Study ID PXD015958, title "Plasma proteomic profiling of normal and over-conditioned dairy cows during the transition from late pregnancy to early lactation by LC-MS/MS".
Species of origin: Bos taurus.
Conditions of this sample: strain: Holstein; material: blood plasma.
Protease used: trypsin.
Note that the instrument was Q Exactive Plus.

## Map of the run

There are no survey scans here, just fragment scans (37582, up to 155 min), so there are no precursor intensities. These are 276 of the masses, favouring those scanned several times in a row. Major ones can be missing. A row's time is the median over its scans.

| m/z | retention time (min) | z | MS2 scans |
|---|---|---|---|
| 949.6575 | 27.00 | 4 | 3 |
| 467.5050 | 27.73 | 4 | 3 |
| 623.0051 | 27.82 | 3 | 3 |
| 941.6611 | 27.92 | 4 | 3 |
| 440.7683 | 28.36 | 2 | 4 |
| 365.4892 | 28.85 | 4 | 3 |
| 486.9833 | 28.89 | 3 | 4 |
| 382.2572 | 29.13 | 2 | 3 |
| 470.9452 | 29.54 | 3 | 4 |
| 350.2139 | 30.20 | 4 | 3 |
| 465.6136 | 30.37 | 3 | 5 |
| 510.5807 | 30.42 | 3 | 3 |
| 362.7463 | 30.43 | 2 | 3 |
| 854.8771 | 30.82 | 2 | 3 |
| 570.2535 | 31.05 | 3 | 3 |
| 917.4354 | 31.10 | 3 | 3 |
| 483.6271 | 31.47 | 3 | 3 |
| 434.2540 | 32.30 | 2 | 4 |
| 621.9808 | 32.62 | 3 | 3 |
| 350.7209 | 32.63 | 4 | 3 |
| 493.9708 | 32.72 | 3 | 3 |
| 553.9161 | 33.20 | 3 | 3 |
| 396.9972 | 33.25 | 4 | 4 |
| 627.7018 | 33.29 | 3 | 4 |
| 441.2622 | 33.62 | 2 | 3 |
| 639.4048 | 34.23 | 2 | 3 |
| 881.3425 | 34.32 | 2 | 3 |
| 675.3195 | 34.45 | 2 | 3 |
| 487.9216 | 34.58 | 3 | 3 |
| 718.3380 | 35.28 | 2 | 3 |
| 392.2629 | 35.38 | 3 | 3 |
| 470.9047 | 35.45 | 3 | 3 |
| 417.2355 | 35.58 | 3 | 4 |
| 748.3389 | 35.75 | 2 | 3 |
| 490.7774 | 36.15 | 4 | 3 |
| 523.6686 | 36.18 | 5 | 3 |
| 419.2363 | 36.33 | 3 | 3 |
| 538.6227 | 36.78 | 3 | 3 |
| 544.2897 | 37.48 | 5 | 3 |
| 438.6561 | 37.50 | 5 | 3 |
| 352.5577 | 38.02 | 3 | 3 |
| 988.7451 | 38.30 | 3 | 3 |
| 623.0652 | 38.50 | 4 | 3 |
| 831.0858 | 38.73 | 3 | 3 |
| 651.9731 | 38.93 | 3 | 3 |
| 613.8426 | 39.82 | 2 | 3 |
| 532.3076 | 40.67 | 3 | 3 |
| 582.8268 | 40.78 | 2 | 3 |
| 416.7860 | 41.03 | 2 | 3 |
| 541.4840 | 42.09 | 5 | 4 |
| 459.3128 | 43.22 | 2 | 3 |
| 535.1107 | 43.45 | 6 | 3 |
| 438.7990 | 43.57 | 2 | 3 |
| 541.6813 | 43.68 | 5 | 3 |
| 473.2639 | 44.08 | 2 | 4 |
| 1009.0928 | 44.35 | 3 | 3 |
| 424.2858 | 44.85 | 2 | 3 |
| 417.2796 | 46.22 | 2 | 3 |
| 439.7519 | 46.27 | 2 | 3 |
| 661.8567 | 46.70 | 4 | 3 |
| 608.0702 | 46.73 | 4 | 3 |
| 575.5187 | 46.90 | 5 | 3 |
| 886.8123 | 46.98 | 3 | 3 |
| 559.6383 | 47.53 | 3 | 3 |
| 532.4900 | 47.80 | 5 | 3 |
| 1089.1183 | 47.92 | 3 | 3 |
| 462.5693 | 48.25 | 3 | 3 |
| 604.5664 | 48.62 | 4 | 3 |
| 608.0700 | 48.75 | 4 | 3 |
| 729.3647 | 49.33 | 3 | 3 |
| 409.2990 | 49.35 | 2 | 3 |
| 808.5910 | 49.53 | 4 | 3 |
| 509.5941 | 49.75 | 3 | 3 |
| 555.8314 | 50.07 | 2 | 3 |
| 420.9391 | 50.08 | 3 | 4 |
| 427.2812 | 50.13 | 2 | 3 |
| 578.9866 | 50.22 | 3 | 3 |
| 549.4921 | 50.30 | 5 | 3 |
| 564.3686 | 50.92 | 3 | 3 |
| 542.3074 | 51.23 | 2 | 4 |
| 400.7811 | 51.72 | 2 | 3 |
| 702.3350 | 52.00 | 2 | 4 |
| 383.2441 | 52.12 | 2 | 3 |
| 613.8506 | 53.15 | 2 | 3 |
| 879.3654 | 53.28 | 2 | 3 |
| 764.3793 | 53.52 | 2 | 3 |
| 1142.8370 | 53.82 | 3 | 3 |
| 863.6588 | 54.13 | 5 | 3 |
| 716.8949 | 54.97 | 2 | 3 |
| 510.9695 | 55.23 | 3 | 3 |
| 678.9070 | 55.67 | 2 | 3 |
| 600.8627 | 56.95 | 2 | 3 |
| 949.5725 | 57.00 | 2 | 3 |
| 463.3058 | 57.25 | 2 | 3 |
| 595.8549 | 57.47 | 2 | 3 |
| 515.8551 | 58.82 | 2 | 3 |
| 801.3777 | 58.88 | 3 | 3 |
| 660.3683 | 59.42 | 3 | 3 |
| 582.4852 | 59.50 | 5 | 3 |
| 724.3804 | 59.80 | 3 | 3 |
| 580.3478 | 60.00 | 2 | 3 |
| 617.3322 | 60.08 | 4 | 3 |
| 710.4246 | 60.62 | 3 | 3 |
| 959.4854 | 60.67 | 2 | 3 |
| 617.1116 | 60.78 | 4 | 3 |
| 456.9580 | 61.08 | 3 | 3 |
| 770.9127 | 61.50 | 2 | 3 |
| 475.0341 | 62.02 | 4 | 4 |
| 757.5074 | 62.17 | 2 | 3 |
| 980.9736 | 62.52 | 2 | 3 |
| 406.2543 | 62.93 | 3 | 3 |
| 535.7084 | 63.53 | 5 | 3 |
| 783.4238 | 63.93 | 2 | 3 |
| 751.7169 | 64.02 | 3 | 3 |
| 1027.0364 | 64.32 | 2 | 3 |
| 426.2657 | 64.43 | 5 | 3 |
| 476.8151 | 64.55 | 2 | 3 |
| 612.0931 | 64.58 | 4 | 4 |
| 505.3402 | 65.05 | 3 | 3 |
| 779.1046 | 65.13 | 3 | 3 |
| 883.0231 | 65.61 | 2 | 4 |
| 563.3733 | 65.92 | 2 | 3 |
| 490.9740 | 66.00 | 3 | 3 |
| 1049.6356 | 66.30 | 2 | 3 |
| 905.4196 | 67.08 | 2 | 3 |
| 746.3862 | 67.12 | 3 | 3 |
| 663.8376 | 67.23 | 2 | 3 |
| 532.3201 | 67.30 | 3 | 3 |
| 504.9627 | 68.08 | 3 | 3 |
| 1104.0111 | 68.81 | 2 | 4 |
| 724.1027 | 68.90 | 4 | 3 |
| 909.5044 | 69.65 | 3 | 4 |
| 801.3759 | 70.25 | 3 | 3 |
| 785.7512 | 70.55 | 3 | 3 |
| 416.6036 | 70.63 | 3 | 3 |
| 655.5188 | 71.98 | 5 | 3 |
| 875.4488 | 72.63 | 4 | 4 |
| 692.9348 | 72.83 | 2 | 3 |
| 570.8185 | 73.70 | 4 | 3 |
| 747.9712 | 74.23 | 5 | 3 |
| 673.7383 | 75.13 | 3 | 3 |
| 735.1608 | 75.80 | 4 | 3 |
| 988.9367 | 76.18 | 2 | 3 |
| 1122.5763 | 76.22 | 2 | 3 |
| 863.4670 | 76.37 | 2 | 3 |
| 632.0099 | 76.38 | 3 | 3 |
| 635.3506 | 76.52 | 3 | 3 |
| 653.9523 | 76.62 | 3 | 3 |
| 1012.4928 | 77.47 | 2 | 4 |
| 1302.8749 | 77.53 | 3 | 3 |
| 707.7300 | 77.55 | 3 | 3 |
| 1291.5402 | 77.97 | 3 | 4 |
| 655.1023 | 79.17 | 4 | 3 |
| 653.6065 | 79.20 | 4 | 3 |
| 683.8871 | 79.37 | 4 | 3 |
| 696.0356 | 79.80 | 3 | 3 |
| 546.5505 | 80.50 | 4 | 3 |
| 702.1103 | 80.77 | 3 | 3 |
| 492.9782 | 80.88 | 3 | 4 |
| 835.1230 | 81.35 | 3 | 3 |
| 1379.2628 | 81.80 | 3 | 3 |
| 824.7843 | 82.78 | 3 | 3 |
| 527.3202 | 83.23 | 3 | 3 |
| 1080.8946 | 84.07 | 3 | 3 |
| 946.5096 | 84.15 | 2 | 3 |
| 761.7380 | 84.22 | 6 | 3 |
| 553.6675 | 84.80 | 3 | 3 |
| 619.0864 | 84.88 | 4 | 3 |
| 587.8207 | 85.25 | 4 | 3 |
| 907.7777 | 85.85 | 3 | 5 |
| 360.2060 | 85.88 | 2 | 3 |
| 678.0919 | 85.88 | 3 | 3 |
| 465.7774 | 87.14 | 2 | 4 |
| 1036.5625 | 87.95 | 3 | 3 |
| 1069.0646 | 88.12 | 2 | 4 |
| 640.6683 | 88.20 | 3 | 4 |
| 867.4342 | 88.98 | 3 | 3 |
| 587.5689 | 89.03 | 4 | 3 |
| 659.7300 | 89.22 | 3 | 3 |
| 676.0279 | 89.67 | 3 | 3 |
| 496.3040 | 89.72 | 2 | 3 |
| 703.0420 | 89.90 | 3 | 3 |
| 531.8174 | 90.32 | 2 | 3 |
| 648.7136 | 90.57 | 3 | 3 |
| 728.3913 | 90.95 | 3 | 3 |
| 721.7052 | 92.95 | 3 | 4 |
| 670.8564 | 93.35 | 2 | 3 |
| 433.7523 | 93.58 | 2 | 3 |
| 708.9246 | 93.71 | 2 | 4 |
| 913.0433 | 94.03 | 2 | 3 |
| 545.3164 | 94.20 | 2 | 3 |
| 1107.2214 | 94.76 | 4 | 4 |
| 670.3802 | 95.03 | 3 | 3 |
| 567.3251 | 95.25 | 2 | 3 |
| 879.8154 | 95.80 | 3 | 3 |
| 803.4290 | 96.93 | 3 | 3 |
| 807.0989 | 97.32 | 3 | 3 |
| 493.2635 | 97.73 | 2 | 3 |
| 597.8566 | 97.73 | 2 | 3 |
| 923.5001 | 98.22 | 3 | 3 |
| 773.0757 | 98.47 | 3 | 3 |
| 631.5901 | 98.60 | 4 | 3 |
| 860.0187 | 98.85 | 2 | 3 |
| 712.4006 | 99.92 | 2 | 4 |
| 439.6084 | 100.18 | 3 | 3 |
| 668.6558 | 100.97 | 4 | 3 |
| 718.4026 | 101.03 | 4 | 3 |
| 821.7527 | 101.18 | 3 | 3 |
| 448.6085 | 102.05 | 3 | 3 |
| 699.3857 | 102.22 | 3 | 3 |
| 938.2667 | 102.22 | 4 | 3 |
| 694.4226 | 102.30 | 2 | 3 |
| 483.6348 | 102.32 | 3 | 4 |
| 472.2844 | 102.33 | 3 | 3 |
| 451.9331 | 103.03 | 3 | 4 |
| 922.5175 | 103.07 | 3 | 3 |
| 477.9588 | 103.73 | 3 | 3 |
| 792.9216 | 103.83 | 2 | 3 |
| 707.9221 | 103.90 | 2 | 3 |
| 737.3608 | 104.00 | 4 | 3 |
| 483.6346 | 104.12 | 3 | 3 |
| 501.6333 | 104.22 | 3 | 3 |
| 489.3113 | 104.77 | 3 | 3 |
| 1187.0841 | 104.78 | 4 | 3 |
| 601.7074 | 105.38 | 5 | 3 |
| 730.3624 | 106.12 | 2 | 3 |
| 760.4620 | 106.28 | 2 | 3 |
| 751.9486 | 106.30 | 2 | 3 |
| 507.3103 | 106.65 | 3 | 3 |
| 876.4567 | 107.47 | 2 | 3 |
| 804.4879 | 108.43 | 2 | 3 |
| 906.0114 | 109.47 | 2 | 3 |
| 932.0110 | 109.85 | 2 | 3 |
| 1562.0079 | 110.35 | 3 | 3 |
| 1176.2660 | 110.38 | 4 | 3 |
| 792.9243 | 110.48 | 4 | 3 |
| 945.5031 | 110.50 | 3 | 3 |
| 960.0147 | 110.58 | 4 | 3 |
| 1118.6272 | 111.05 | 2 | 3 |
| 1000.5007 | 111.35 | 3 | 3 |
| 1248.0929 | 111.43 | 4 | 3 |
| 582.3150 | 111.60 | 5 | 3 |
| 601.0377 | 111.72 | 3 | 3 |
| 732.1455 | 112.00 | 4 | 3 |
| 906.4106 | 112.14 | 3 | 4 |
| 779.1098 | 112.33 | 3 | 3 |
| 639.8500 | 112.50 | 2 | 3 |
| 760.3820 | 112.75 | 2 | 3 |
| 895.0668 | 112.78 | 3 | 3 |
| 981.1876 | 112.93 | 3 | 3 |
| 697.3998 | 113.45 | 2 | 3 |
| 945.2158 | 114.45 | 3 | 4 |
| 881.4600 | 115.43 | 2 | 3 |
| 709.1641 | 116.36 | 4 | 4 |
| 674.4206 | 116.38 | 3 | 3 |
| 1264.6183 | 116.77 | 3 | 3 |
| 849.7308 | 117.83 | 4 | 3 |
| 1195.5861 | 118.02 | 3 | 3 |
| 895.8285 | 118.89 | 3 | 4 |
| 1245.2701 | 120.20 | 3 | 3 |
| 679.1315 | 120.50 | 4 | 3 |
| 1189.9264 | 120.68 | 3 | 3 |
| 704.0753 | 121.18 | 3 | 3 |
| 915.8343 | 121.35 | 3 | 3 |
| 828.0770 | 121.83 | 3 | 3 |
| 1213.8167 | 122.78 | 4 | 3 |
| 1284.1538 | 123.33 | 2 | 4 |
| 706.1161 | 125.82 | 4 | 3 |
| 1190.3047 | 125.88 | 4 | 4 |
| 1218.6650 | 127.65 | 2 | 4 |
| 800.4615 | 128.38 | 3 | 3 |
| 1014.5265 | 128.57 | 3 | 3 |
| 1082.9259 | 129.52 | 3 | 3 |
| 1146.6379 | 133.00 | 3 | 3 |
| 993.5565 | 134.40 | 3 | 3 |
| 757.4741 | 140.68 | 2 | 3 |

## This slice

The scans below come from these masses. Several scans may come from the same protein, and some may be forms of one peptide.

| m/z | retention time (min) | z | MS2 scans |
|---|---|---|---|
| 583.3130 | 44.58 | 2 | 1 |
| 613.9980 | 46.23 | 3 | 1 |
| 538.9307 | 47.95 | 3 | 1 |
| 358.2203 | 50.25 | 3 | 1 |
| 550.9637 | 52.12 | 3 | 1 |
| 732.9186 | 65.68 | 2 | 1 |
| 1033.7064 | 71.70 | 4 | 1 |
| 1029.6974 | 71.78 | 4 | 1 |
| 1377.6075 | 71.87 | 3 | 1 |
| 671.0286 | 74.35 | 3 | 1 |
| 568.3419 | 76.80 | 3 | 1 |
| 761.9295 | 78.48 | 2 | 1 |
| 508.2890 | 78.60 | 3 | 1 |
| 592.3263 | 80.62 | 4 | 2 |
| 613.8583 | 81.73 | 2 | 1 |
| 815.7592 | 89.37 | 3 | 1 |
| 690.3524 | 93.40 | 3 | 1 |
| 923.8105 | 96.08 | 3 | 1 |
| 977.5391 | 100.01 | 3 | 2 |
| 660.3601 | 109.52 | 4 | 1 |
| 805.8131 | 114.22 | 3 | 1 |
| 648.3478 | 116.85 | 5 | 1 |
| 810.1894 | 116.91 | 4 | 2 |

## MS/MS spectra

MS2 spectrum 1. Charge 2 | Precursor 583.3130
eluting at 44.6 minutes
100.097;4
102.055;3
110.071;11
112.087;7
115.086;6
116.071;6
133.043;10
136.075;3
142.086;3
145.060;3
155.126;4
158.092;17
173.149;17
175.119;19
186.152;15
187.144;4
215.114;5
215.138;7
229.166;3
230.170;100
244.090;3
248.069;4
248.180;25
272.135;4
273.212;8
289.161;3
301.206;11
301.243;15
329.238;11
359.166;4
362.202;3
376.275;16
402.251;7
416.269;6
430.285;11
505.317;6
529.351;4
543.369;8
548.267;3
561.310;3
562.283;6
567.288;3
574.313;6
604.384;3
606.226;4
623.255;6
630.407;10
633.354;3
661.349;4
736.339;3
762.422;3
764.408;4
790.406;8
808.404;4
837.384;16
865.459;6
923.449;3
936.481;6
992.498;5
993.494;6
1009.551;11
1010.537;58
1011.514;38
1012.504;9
Explained peaks:
y1 +R	175.119
y3 +GG	289.161
y6 +SC(+57.02)S	623.255
y7 +I	736.339
y8 +T	837.384
b1 +(+229.16)-V	329.238
b2 +T	430.285
b3 +I	543.369
b4 +S	630.407
y1-NH3	158.092
y2-NH3	215.114
y3-NH3	272.135
y4-NH3	359.166
y6-NH3	606.226
a1	301.243
immonium R-NH3	112.087
immonium C(cam)	133.043
tag ion	230.170
Match: (+229.16)-VTISC(+57.02)SGGR - 0.99

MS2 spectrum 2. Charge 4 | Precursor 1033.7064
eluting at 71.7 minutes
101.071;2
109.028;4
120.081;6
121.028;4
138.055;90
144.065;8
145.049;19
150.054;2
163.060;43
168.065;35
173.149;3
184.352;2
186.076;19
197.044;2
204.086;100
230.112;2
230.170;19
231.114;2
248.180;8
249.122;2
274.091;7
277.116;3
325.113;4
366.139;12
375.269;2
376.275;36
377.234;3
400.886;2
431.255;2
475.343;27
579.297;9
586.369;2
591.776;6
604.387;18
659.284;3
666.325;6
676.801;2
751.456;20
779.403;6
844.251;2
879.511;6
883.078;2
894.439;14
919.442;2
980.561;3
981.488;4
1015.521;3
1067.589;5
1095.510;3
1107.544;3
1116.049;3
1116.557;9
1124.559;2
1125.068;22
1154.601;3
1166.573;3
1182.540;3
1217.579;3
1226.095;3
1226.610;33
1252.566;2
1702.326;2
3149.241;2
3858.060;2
Explained peaks:
y1 +K(+229.16)	376.275
y2 +V	475.343
y3 +E	604.387
y4 +F	751.456
y5 +Q	879.511
y6 +T	980.561
y7 +S	1067.589
b1 +(+229.16)-F	377.234
b3 +SD	579.297
b4 +S	666.325
b5 +L	779.403
b6 +D	894.439
b7 +S	981.488
b8 +N	1095.510
b9 +S	1182.540
y3-H2O	586.369
y5-H2O++	431.255
b10-NH3	1252.566
HexNAc fragment	138.055
HexNAc fragment	144.065
HexNAc-2H2O	168.065
HexNAc-H2O	186.076
HexNAc	204.086
NeuAc-H2O	274.091
HexHexNAc	366.139
Y0++	1125.068
Y1++	1226.610
int. TQ	230.112
int. FE-CO	249.122
int. FE	277.116
immonium Q	101.071
immonium F	120.081
tag ion	230.170
Match: (+229.16)-FSDSLDSNSSTQFEVK(+229.16) with an N-glycan of about 1882 Da, composition not settled, taking the precursor as the M+1 isotope peak - 0.90

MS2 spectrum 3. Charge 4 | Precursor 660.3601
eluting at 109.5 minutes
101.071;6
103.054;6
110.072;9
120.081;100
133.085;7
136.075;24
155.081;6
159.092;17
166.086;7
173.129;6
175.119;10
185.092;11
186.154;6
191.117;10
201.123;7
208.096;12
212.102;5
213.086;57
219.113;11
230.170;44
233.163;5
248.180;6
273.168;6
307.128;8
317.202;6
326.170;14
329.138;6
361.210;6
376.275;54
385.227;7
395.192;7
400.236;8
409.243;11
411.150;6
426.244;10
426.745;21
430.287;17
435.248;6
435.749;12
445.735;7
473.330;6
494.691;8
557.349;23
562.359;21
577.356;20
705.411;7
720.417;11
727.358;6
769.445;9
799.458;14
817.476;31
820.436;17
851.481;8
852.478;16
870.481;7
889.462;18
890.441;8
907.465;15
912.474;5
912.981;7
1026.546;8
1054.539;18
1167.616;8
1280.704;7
Explained peaks:
y1 +K(+229.16)	376.275
y2 +W	562.359
y4 +GT	720.417
y5 +P	817.476
y5++	409.243
b1 +(+229.16)-S	317.202
b2 +I	430.287
b3 +F	577.356
b4 +Q	705.411
b5 +D	820.436
b6 +S	907.465
b7 +F	1054.539
b8 +L	1167.616
b9 +I	1280.704
y2-NH3++	273.168
y5-H2O	799.458
y5-H2O++	400.236
b6-H2O	889.462
b6-NH3	890.441
a7	1026.546
int. PG	155.081
int. IS-CO	173.129
int. PD-CO	185.092
int. IS	201.123
int. PD	213.086
int. IPD	326.170
immonium Q	101.071
immonium F	120.081
immonium W	159.092
tag ion	230.170
Match: (+229.16)-SIFQDSFLIPDISEPGTWK(+229.16) - 0.99

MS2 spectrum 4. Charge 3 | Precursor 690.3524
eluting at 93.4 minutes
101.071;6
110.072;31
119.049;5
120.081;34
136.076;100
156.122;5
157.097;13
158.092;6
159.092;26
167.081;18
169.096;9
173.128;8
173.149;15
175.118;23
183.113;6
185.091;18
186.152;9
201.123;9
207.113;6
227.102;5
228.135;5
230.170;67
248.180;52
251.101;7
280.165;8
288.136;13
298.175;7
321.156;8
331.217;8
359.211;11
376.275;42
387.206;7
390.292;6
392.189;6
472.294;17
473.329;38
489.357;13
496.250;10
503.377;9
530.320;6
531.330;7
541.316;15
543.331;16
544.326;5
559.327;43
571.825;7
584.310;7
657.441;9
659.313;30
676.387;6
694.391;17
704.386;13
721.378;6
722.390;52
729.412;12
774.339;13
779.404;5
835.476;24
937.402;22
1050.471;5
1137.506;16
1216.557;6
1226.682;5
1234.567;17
Explained peaks:
y1 +R	175.118
y4 +SAY	496.250
y5 +Y	659.313
y6 +D	774.339
y7 +Y	937.402
y10 +PSL	1234.567
b1 +(+229.16)-E	359.211
b2 +L	472.294
b3 +S	559.327
b4 +Y	722.390
b5 +L	835.476
y1-NH3	158.092
y2-NH3	321.156
y3-NH3	392.189
y10-H2O	1216.557
b3-H2O	541.316
b4-H2O	704.386
a1	331.217
a3	531.330
a4	694.391
int. PS-CO	157.097
int. PS-H2O	167.081
int. LS-CO	173.128
int. LS-H2O	183.113
int. PS	185.091
int. LS	201.123
int. SY	251.101
int. LPS-H2O	280.165
int. LPS	298.175
immonium Y	136.076
tag ion	230.170
Match: (+229.16)-ELSYLPSLYDYSAYR - 0.99

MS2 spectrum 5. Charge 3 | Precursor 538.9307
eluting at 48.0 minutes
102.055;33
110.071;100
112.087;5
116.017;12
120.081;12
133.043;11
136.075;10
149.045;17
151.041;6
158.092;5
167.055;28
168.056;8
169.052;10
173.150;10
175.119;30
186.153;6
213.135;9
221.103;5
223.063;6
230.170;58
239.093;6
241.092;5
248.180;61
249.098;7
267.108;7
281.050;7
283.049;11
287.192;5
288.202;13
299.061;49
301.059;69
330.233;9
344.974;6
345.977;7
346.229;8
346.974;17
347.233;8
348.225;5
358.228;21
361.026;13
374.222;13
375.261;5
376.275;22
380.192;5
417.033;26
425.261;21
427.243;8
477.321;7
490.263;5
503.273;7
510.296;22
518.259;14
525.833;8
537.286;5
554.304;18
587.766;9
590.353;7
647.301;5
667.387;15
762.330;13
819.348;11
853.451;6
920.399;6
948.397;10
Explained peaks:
y1 +R	175.119
y2 +L	288.202
y3 +H	425.261
y3++	213.135
y4 +E	554.304
y5 +L	667.387
y7 +GE	853.451
b1 +(+229.16)-Q	358.228
b2 +C(+57.02)	518.259
b3 +E	647.301
b4 +D	762.330
b5 +G	819.348
b6 +E	948.397
y1-NH3	158.092
a1	330.233
a2	490.263
a6	920.399
int. LEH	380.192
immonium E	102.055
immonium H	110.071
immonium R-NH3	112.087
immonium C(cam)	133.043
tag ion	230.170
Match: (+229.16)-QC(+57.02)EDGELEHLR - 0.99

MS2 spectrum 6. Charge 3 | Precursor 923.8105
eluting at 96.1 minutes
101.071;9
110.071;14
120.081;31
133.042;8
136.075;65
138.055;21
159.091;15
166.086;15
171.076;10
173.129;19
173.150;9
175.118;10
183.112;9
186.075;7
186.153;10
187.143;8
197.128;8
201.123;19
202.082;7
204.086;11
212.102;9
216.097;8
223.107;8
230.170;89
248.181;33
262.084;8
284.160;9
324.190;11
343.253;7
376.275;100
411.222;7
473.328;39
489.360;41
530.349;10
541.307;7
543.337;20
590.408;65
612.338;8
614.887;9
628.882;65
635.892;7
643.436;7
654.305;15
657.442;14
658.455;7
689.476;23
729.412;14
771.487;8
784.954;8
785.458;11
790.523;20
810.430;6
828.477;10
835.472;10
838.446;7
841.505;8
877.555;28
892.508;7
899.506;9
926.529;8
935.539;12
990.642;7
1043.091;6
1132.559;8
Explained peaks:
y1 +K(+229.16)	376.275
y2 +L	489.360
y4 +PA	657.442
y5 +N	771.487
b3 +(+229.16)-ALE	543.337
b4 +W	729.412
b5 +V	828.477
immonium Y	136.075
immonium W	159.091
tag ion	230.170
Match: (+229.16)-ALEWVGGIDNDGDTYYNPALK(+229.16) - 0.90

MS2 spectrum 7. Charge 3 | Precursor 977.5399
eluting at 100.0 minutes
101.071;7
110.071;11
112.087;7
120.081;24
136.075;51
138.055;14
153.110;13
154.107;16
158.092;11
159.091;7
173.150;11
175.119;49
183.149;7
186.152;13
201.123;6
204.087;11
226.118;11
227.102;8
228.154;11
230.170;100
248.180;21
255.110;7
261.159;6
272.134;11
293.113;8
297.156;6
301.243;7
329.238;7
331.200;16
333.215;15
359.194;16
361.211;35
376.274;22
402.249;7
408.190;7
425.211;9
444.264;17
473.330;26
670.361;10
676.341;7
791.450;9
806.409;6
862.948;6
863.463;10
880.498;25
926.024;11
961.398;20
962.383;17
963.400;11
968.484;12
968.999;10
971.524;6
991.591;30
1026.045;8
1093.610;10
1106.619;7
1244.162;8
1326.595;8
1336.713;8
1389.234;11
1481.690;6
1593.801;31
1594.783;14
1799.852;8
Explained peaks:
y1 +R	175.119
y6	670.361
y8 +PI	880.498
y10 +NV	1093.610
y16++	926.024
y22++	1244.162
b1 +(+229.16)-V	329.238
b2 +D	444.264
b5 +FSL	791.450
b10++	676.341
b12++ +FI	806.409
b13++ +L	862.948
b16++ +LNV	1026.045
y1-NH3	158.092
y8-NH3	863.463
b11-NH3	1481.690
b12-H2O	1593.801
b12-NH3	1594.783
a1	301.243
p-H2O+++	971.524
int. PQA	297.156
int. PQAQ	425.211
immonium Q	101.071
immonium R-NH3	112.087
immonium F	120.081
tag ion	230.170
Match: (+229.16)-VDFSLSSDRDFILLNVPIPQAQAR - 0.90

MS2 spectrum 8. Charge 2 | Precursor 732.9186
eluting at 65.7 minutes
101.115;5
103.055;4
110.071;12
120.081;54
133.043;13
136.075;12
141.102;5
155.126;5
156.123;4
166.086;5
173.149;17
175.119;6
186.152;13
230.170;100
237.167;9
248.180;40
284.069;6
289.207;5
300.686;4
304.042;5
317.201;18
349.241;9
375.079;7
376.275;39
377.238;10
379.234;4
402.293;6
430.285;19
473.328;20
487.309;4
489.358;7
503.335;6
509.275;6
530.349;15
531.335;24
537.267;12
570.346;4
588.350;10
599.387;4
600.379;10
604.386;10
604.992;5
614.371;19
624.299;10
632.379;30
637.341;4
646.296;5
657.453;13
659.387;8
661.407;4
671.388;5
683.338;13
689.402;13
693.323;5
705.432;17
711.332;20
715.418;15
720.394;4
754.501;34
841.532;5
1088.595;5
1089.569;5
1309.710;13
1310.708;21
Explained peaks:
y1 +K(+229.16)	376.275
y2 +L	489.358
y4 +PA	657.453
y5 +P	754.501
y6 +S	841.532
y8 +C(+57.02)S	1088.595
b1 +(+229.16)-F	377.238
b2 +C(+57.02)	537.267
b3 +S	624.299
b4 +S	711.332
b4-H2O	693.323
a1	349.241
a2	509.275
a4	683.338
int. PPAL	379.234
immonium F	120.081
immonium C(cam)	133.043
tag ion	230.170
Match: (+229.16)-FC(+57.02)SSPPALK(+229.16) - 0.99

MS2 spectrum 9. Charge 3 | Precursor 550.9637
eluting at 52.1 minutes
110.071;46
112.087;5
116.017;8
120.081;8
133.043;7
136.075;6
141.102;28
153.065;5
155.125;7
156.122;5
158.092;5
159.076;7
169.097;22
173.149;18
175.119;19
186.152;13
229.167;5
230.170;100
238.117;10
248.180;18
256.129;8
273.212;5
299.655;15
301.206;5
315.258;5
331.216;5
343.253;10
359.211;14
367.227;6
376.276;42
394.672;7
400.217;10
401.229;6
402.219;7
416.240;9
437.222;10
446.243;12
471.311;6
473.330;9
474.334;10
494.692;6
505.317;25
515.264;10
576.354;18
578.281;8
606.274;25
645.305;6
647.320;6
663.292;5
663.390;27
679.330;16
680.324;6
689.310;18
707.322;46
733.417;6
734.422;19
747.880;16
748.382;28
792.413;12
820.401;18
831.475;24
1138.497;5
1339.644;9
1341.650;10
Explained peaks:
y1 +K(+229.16)	376.276
y2 +E	505.317
y3 +A	576.354
y4 +S	663.390
y5 +A	734.422
y6 +P	831.475
y6++	416.240
b1 +(+229.16)-E	359.211
b2 +S	446.243
b3 +C(+57.02)	606.274
b4 +T	707.322
b5 +L	820.401
b4-H2O	689.310
a1	331.216
a3	578.281
a4	679.330
a5	792.413
int. PAS-H2O	238.117
int. PAS	256.129
immonium C(cam)	133.043
tag ion	230.170
Match: (+229.16)-ESC(+57.02)TLPASAEK(+229.16) - 0.99

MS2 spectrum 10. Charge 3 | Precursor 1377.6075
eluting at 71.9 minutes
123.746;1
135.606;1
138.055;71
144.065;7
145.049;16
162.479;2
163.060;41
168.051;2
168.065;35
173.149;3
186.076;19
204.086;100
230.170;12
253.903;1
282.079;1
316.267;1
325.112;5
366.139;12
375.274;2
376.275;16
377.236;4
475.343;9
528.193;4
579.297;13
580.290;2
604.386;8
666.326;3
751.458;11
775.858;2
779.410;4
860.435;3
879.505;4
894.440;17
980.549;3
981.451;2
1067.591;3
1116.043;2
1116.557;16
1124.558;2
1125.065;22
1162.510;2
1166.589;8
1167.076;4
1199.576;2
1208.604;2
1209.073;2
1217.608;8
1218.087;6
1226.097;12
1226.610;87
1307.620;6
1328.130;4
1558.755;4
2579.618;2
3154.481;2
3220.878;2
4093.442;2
Explained peaks:
y1 +K(+229.16)	376.275
y2 +V	475.343
y3 +E	604.386
y4 +F	751.458
y5 +Q	879.505
y6 +T	980.549
y7 +S	1067.591
b1 +(+229.16)-F	377.236
b3 +SD	579.297
b4 +S	666.326
b5 +L	779.410
b6 +D	894.440
HexNAc fragment	138.055
HexNAc fragment	144.065
HexNAc-2H2O	168.065
HexNAc-H2O	186.076
HexNAc	204.086
HexHexNAc	366.139
Hex2HexNAc	528.193
Y0++	1125.065
Y1++	1226.610
Y2++	1328.130
tag ion	230.170
Match: (+229.16)-FSDSLDSNSSTQFEVK(+229.16) plus an N-glycan near 1882 Da; its composition is open - 0.90

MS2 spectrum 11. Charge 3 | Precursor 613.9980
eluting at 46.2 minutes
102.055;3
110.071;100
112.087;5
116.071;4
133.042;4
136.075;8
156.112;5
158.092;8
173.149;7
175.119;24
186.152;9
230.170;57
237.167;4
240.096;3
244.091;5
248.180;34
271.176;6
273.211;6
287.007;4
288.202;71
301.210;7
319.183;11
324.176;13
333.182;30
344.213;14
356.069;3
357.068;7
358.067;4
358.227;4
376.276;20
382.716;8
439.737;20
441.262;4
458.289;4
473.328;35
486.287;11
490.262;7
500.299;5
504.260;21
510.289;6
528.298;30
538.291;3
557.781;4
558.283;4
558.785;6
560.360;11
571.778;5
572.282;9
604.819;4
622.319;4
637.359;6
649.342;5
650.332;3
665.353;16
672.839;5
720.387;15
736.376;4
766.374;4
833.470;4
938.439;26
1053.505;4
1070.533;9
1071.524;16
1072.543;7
Explained peaks:
y1 +K(+229.16)	376.276
y2 +P	473.328
y2++	237.167
y3 +S	560.360
y4 +C(+57.02)	720.387
y5 +L	833.470
b1 +(+229.16)-N	344.213
b2 +P	441.262
b3 +S	528.298
b4 +H	665.353
b4++	333.182
b5++ +V	382.716
b6++ +N	439.737
b7++ +E	504.260
b3-H2O	510.289
b4-H2O++	324.176
a3	500.299
a4	637.359
int. NE	244.091
immonium E	102.055
immonium H	110.071
immonium C(cam)	133.042
tag ion	230.170
Match: (+229.16)-NPSHVNELC(+57.02)SPK(+229.16) - 0.99

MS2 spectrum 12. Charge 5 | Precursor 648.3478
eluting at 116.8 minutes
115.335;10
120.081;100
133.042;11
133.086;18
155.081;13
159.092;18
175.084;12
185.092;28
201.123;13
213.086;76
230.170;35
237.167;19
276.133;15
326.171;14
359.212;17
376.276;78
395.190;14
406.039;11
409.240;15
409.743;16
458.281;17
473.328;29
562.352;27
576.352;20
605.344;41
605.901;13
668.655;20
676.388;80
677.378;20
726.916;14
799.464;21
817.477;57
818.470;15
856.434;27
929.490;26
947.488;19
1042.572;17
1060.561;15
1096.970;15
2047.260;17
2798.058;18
Explained peaks:
y1 +K(+229.16)	376.276
y2 +W	562.352
y5 +PGT	817.477
y5++	409.240
b1 +(+229.16)-E	359.212
b2 +V	458.281
b3 +F	605.344
b4 +A	676.388
b7 +PSS	947.488
y5-H2O	799.464
b7-H2O	929.490
b8-H2O	1042.572
int. PG	155.081
int. PS	185.092
int. SI	201.123
int. PD	213.086
int. FQ	276.133
int. IPD	326.171
immonium F	120.081
immonium W	159.092
tag ion	230.170
Match: (+229.16)-EVFAPSSIFQDNFLIPDISAPGTWK(+229.16) - 0.90

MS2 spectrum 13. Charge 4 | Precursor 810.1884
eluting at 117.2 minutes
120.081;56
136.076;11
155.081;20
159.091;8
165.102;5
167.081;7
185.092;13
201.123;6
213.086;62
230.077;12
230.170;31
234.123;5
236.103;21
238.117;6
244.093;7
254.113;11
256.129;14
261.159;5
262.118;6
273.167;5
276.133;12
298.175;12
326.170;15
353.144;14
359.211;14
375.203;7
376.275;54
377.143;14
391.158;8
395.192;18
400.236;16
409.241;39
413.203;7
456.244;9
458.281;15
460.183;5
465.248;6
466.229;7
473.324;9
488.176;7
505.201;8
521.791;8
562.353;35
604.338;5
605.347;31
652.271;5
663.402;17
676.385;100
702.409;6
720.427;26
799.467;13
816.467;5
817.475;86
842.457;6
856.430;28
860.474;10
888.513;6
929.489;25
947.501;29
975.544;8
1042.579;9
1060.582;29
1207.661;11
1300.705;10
Same neutral mass as scan 12, in a different charge state and at about the same time. The peaks in common include that scan's b2, b3, b4, b7, y1, y2, y5 and y5++.
Explained peaks:
y1 +K(+229.16)	376.275
y2 +W	562.353
y3 +T	663.402
y4 +G	720.427
y5 +P	817.475
y5++	409.241
y6 +A	888.513
y7 +S	975.544
y10 +PDI	1300.705
b1 +(+229.16)-E	359.211
b2 +V	458.281
b3 +F	605.347
b4 +A	676.385
b6 +PS	860.474
b7 +S	947.501
b8 +I	1060.582
b9 +F	1207.661
y2-NH3++	273.167
y4-H2O	702.409
y5-H2O	799.467
y5-H2O++	400.236
b6-H2O	842.457
b7-H2O	929.489
b8-H2O	1042.579
int. PG	155.081
int. PS-H2O	167.081
int. PS	185.092
int. SI	201.123
int. PD	213.086
int. DN	230.077
int. NF-CO	234.123
int. APS-H2O	238.117
int. QD	244.093
int. APS	256.129
int. IF	261.159
int. NF	262.118
int. FQ	276.133
int. IPD	326.170
int. NFL	375.203
int. DNF	377.143
int. FQD	391.158
int. PDIS	413.203
int. FQDN	505.201
immonium F	120.081
immonium W	159.091
tag ion	230.170
Match: (+229.16)-EVFAPSSIFQDNFLIPDISAPGTWK(+229.16) - 0.99

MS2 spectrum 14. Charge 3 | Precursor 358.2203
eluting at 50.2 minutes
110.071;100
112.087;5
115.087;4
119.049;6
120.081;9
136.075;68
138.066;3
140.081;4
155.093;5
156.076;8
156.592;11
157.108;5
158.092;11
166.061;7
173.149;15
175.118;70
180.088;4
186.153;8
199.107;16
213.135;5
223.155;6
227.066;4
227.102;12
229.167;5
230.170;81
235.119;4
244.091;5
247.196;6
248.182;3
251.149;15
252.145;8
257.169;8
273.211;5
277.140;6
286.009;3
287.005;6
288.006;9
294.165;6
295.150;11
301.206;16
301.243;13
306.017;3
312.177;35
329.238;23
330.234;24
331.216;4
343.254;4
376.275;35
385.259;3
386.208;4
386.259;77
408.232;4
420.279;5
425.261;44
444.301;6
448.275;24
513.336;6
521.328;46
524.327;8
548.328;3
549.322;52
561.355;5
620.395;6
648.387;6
Explained peaks:
y1 +R	175.118
y2 +H	312.177
y2++	156.592
y3 +L	425.261
y3++	213.135
y4 +V	524.327
b1 +(+229.16)-V	329.238
b2 +G	386.259
b3 +Y	549.322
b4 +V	648.387
y1-H2O	157.108
y1-NH3	158.092
y2-H2O	294.165
y2-NH3	295.150
y3-NH3	408.232
a1	301.243
a3	521.328
a4	620.395
int. LH-CO	223.155
int. LH	251.149
immonium H	110.071
immonium R-NH3	112.087
immonium Y	136.075
tag ion	230.170
Match: (+229.16)-VGYVLHR - 0.99

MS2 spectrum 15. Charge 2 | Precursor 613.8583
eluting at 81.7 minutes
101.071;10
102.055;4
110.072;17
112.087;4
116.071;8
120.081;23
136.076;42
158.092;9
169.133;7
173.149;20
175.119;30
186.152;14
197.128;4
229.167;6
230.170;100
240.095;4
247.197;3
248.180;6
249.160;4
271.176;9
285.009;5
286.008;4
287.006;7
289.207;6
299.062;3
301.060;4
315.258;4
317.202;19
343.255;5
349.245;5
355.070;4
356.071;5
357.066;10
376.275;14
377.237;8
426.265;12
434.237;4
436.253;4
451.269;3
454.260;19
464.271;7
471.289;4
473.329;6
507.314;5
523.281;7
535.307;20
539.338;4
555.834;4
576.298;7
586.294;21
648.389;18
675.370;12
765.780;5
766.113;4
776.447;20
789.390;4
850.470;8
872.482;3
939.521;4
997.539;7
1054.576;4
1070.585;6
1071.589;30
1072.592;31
Explained peaks:
y1 +R	175.119
y3 +YL	451.269
y7	850.470
b1 +(+229.16)-F	377.237
b2 +S	464.271
b3 +A	535.307
b4 +L	648.389
b5 +Q	776.447
b6 +Y	939.521
y1-NH3	158.092
y2-NH3	271.176
y3-NH3	434.237
a1	349.245
a3	507.314
immonium Q	101.071
immonium R-NH3	112.087
immonium F	120.081
immonium Y	136.076
tag ion	230.170
Match: (+229.16)-FSALQYLR - 0.99

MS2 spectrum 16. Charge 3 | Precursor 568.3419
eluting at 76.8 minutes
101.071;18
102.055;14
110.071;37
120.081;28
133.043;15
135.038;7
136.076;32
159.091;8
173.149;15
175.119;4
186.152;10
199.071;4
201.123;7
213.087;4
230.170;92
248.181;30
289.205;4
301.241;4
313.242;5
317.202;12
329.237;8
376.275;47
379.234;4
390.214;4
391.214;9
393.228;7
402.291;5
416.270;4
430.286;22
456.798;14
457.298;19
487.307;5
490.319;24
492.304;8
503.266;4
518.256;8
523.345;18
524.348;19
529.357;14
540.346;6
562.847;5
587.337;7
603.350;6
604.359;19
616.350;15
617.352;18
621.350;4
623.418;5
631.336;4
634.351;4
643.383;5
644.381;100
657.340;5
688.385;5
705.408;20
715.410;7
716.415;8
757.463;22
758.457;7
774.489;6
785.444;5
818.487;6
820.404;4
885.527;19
Explained peaks:
y1 +K(+229.16)	376.275
y2 +N	490.319
y3 +N	604.359
y4 +T	705.408
y5 +L	818.487
b1 +(+229.16)-S	317.202
b2 +L	430.286
b3 +V	529.357
b4 +D	644.381
b5 +L	757.463
b6 +Q	885.527
y3-NH3	587.337
y4-NH3	688.385
a1	289.205
a2	402.291
immonium Q	101.071
tag ion	230.170
Match: (+229.16)-SLVDLQLTNNK(+229.16) - 0.99

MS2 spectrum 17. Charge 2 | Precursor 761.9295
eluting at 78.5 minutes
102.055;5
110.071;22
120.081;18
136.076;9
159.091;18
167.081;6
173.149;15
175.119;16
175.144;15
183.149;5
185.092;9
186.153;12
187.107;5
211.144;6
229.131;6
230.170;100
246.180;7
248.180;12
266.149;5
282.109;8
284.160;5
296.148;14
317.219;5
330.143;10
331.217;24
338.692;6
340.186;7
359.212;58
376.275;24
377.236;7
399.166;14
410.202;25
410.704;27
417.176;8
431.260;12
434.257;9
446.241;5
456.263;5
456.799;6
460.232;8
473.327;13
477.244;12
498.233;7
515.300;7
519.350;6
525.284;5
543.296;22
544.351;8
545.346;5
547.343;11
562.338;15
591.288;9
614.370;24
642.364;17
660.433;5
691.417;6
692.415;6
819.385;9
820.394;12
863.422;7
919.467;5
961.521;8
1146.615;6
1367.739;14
Explained peaks:
y1 +K(+229.16)	376.275
y3 +GE	562.338
y6 +GED	863.422
y9 +GLL	1146.615
b1 +(+229.16)-F	377.236
b2 +G	434.257
b3 +L	547.343
b4 +L	660.433
b7 +GED	961.521
a3	519.350
immonium E	102.055
immonium F	120.081
tag ion	230.170
Match: (+229.16)-FGLLGEDGEK(+229.16) - 0.90

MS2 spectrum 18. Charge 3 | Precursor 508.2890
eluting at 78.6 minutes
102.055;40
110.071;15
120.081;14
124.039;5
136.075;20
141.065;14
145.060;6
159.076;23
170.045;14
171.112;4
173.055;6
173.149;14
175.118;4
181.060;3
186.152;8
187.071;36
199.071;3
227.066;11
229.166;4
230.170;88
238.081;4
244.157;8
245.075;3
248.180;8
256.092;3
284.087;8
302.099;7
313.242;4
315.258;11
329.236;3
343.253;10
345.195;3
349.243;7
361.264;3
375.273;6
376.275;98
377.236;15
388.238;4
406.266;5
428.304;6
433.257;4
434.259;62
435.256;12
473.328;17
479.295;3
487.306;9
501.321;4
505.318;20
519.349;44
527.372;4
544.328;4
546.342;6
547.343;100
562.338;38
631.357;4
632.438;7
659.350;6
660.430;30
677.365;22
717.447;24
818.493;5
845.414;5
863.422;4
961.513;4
Same neutral mass as scan 17, in a different charge state and at about the same time. Recurring here: scan 17's b1, b2, b3, b4, b7, y1, y3 and y6.
Explained peaks:
y1 +K(+229.16)	376.275
y2 +E	505.318
y3 +G	562.338
y4 +D	677.365
y6 +GE	863.422
b1 +(+229.16)-F	377.236
b2 +G	434.259
b3 +L	547.343
b4 +L	660.430
b5 +G	717.447
b7 +ED	961.513
y2-H2O	487.306
y2-H2O++	244.157
y3-H2O	544.328
y4-H2O	659.350
y6-H2O	845.414
a1	349.243
a2	406.266
a3	519.349
int. DG-CO	145.060
int. GE-CO	159.076
int. GL	171.112
int. DG	173.055
int. GE	187.071
int. ED-H2O	227.066
int. ED	245.075
int. GED-H2O	284.087
int. GED	302.099
immonium E	102.055
immonium F	120.081
tag ion	230.170
Match: (+229.16)-FGLLGEDGEK(+229.16) - 0.99

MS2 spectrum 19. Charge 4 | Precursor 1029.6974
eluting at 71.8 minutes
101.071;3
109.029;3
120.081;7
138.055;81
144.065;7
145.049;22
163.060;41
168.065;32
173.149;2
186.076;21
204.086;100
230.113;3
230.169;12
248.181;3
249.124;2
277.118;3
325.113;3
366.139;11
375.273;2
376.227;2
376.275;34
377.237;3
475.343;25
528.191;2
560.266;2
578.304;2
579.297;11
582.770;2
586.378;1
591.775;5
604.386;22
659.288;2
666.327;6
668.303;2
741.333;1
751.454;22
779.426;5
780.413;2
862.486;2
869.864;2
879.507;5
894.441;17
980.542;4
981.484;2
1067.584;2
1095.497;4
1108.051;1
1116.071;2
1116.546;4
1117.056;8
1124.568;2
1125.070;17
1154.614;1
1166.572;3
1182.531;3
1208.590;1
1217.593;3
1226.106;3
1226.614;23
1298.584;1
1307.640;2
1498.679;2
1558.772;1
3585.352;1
Explained peaks:
y1 +K(+229.16)	376.275
y2 +V	475.343
y3 +E	604.386
y4 +F	751.454
y4++	376.227
y5 +Q	879.507
y7 +ST	1067.584
y8 +S	1154.614
b1 +(+229.16)-F	377.237
b3 +SD	579.297
b4 +S	666.327
b5 +L	779.426
b6 +D	894.441
b7 +S	981.484
b8 +N	1095.497
b9 +S	1182.531
b12 +STQ	1498.679
y3-H2O	586.378
y5-NH3	862.486
HexNAc fragment	138.055
HexNAc fragment	144.065
HexNAc-2H2O	168.065
HexNAc-H2O	186.076
HexNAc	204.086
HexHexNAc	366.139
Hex2HexNAc	528.191
Y0++	1125.070
Y1++	1226.614
int. TQ	230.113
int. FE-CO	249.124
int. FE	277.118
immonium Q	101.071
immonium F	120.081
tag ion	230.169
Match: (+229.16)-FSDSLDSN(+1864.63)SSTQFEVK(+229.16) isolated at M+2 - 0.90

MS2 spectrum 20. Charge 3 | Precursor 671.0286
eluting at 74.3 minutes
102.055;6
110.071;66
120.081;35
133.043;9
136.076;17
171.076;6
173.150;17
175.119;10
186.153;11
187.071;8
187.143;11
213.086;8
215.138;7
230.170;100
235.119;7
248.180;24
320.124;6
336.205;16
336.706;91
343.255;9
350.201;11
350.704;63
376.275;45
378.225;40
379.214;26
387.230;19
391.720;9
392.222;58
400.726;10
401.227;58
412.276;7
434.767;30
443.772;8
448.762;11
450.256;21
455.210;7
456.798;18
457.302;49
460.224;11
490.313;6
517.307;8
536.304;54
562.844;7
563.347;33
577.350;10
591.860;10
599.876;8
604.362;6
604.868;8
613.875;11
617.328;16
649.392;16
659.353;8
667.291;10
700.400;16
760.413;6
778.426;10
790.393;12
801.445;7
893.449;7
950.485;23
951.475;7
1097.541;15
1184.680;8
Explained peaks:
y1 +K(+229.16)	376.275
y3 +GG	490.313
y4 +S	577.350
b4	659.353
b5 +M	790.393
b2-H2O	412.276
immonium C(cam)	133.043
tag ion	230.170
Match: (+229.16)-VTDNMLC(+57.02)AGLQSGGK(+229.16) isolated at M+2 - 0.40; none of these - 0.60

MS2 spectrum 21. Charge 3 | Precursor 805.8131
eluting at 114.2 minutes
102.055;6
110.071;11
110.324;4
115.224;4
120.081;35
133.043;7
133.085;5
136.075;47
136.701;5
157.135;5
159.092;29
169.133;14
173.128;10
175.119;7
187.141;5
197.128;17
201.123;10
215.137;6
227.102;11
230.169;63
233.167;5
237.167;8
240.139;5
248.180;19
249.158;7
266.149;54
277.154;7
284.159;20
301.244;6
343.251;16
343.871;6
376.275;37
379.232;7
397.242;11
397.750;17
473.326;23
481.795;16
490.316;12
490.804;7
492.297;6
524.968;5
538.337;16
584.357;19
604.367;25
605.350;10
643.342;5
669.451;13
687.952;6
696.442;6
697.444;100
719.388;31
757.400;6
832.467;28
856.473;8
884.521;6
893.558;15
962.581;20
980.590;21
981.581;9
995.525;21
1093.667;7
Explained peaks:
y1 +K(+229.16)	376.275
y2 +N	490.316
y3 +N	604.367
y4 +D	719.388
y5 +L	832.467
y6 +Y	995.525
b1 +(+229.16)-L	343.251
b4 +PSG	584.357
b5 +L	697.444
b7 +PV	893.558
b8 +S	980.590
b9 +L	1093.667
b8-H2O	962.581
int. PV-CO	169.133
int. SL-CO	173.128
int. LT-CO	187.141
int. PV	197.128
int. SL	201.123
int. LT	215.137
int. LY-CO	249.158
int. PVS-H2O	266.149
int. LY	277.154
int. PVS	284.159
int. LPVS	397.242
immonium Y	136.075
tag ion	230.169
Match: (+229.16)-LPSGLPVSLLTLYLDNNK(+229.16) - 0.99

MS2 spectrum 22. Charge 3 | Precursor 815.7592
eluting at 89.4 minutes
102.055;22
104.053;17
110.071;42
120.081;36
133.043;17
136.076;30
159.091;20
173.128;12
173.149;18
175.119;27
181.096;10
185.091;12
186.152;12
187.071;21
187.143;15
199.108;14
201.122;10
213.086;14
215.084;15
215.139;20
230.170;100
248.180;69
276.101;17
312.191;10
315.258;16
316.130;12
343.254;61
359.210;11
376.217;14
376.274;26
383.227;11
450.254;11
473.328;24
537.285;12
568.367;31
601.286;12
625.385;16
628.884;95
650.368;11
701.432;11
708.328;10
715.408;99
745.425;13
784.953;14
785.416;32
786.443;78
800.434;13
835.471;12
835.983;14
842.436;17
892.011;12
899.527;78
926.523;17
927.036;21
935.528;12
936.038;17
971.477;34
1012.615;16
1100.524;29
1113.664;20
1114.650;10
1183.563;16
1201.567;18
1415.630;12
Explained peaks:
y1 +R	175.119
y7	715.408
y8 +A	786.443
y9 +L	899.527
y10 +L	1012.615
y11 +T	1113.664
b1 +(+229.16)-L	343.254
b3 +PQ	568.367
b4 +G	625.385
b5 +C(+57.02)	785.416
b6 +G	842.436
b7 +E	971.477
b8 +Q(+0.98)	1100.524
b9 +T	1201.567
b9-H2O	1183.563
b11-H2O	1415.630
a1	315.258
int. PTL	312.191
int. LAPT	383.227
immonium E	102.055
immonium M	104.053
immonium C(cam)	133.043
tag ion	230.170
Match: (+229.16)-LPQGC(+57.02)GEQ(+0.98)TMTLLAPTLAASR - 0.99

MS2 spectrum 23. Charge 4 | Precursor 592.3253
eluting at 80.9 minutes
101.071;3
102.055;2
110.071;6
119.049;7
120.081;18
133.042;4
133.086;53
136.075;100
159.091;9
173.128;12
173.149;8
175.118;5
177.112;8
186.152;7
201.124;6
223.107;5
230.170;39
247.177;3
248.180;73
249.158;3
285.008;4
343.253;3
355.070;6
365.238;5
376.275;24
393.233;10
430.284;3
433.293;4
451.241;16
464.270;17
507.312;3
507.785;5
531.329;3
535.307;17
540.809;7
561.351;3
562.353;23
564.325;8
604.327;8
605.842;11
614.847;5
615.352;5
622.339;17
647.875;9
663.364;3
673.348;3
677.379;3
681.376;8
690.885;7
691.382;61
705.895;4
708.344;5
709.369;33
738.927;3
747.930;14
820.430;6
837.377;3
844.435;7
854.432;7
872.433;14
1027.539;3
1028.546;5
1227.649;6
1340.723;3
Explained peaks:
y1 +R	175.118
y6	708.344
y7 +E	837.377
b6++	451.241
b7++ +I	507.785
b8++ +L	564.325
b9++ +T	614.847
b9-H2O++	605.842
b11-H2O++	705.895
immonium Q	101.071
immonium E	102.055
immonium F	120.081
tag ion	230.170
b9++ isotope	615.352
Match: (+229.16)-MRPATDILTVTVENSQGFR isolated at M+2 - 0.65; none of these - 0.35

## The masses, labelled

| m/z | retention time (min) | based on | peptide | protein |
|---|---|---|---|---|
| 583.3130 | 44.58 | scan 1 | (+229.16)-VTISC(+57.02)SGGR | C7 |
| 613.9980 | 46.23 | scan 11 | (+229.16)-NPSHVNELC(+57.02)SPK(+229.16) | C4 |
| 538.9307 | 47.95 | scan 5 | (+229.16)-QC(+57.02)EDGELEHLR | a variant or close relative of C7 |
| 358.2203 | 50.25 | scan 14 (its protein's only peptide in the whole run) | (+229.16)-VGYVLHR | MASP2 (rests on one peptide) |
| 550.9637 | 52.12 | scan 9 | (+229.16)-ESC(+57.02)TLPASAEK(+229.16) | C7 |
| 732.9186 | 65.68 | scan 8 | (+229.16)-FC(+57.02)SSPPALK(+229.16) | C7 |
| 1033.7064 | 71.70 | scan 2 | (+229.16)-FSDSLDSNSSTQFEVK(+229.16) plus an N-glycan near 1882 Da; its composition is open, taking the precursor as the M+1 isotope peak | C4 |
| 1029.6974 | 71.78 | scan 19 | (+229.16)-FSDSLDSN(+1864.63)SSTQFEVK(+229.16) isolated at M+2 | C4 |
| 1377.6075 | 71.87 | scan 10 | (+229.16)-FSDSLDSNSSTQFEVK(+229.16) plus an N-glycan near 1882 Da; its composition is open | C4 |
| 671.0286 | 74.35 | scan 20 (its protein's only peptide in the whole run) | (+229.16)-VTDNMLC(+57.02)AGLQSGGK(+229.16) isolated at M+2 (only a guess) | MASP2, if the peptide is right (rests on one peptide) |
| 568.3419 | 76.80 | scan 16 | (+229.16)-SLVDLQLTNNK(+229.16) | LUM |
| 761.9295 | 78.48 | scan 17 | (+229.16)-FGLLGEDGEK(+229.16) | C4 |
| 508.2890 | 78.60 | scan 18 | (+229.16)-FGLLGEDGEK(+229.16) | C4 |
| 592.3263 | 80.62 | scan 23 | (+229.16)-MRPATDILTVTVENSQGFR isolated at M+2 (uncertain) | C4, if the peptide is right |
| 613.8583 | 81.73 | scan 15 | (+229.16)-FSALQYLR | LUM |
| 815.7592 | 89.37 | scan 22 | (+229.16)-LPQGC(+57.02)GEQ(+0.98)TMTLLAPTLAASR | a variant or close relative of C4 |
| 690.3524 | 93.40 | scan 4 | (+229.16)-ELSYLPSLYDYSAYR | C7 |
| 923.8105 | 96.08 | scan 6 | (+229.16)-ALEWVGGIDNDGDTYYNPALK(+229.16) | Ig-like domain-containing protein (A0A3Q1M667) |
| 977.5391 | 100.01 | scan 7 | (+229.16)-VDFSLSSDRDFILLNVPIPQAQAR | C4 |
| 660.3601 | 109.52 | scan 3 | (+229.16)-SIFQDSFLIPDISEPGTWK(+229.16) | C4 |
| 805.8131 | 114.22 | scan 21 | (+229.16)-LPSGLPVSLLTLYLDNNK(+229.16) | LUM |
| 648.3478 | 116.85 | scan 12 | (+229.16)-EVFAPSSIFQDNFLIPDISAPGTWK(+229.16) | a variant or close relative of C4 |
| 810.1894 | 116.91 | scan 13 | (+229.16)-EVFAPSSIFQDNFLIPDISAPGTWK(+229.16) | a variant or close relative of C4 |

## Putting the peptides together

- Scans 1, 4, 5, 8 and 9: 5 peptides of Complement component C7 (C7, Q29RQ1) or of its close relatives.
- Scans 2, 3, 7, 10, 11, 12, 13, 17, 18, 19 and 22: 7 peptides of Complement C4 (C4, P01030) or of its close relatives. Scan 23 may belong here too.
- Scans 15, 16 and 21: 3 peptides of Lumican (LUM, Q05443). These scans cover residues 142-152, 203-220 and 232-239 of its 342 residues.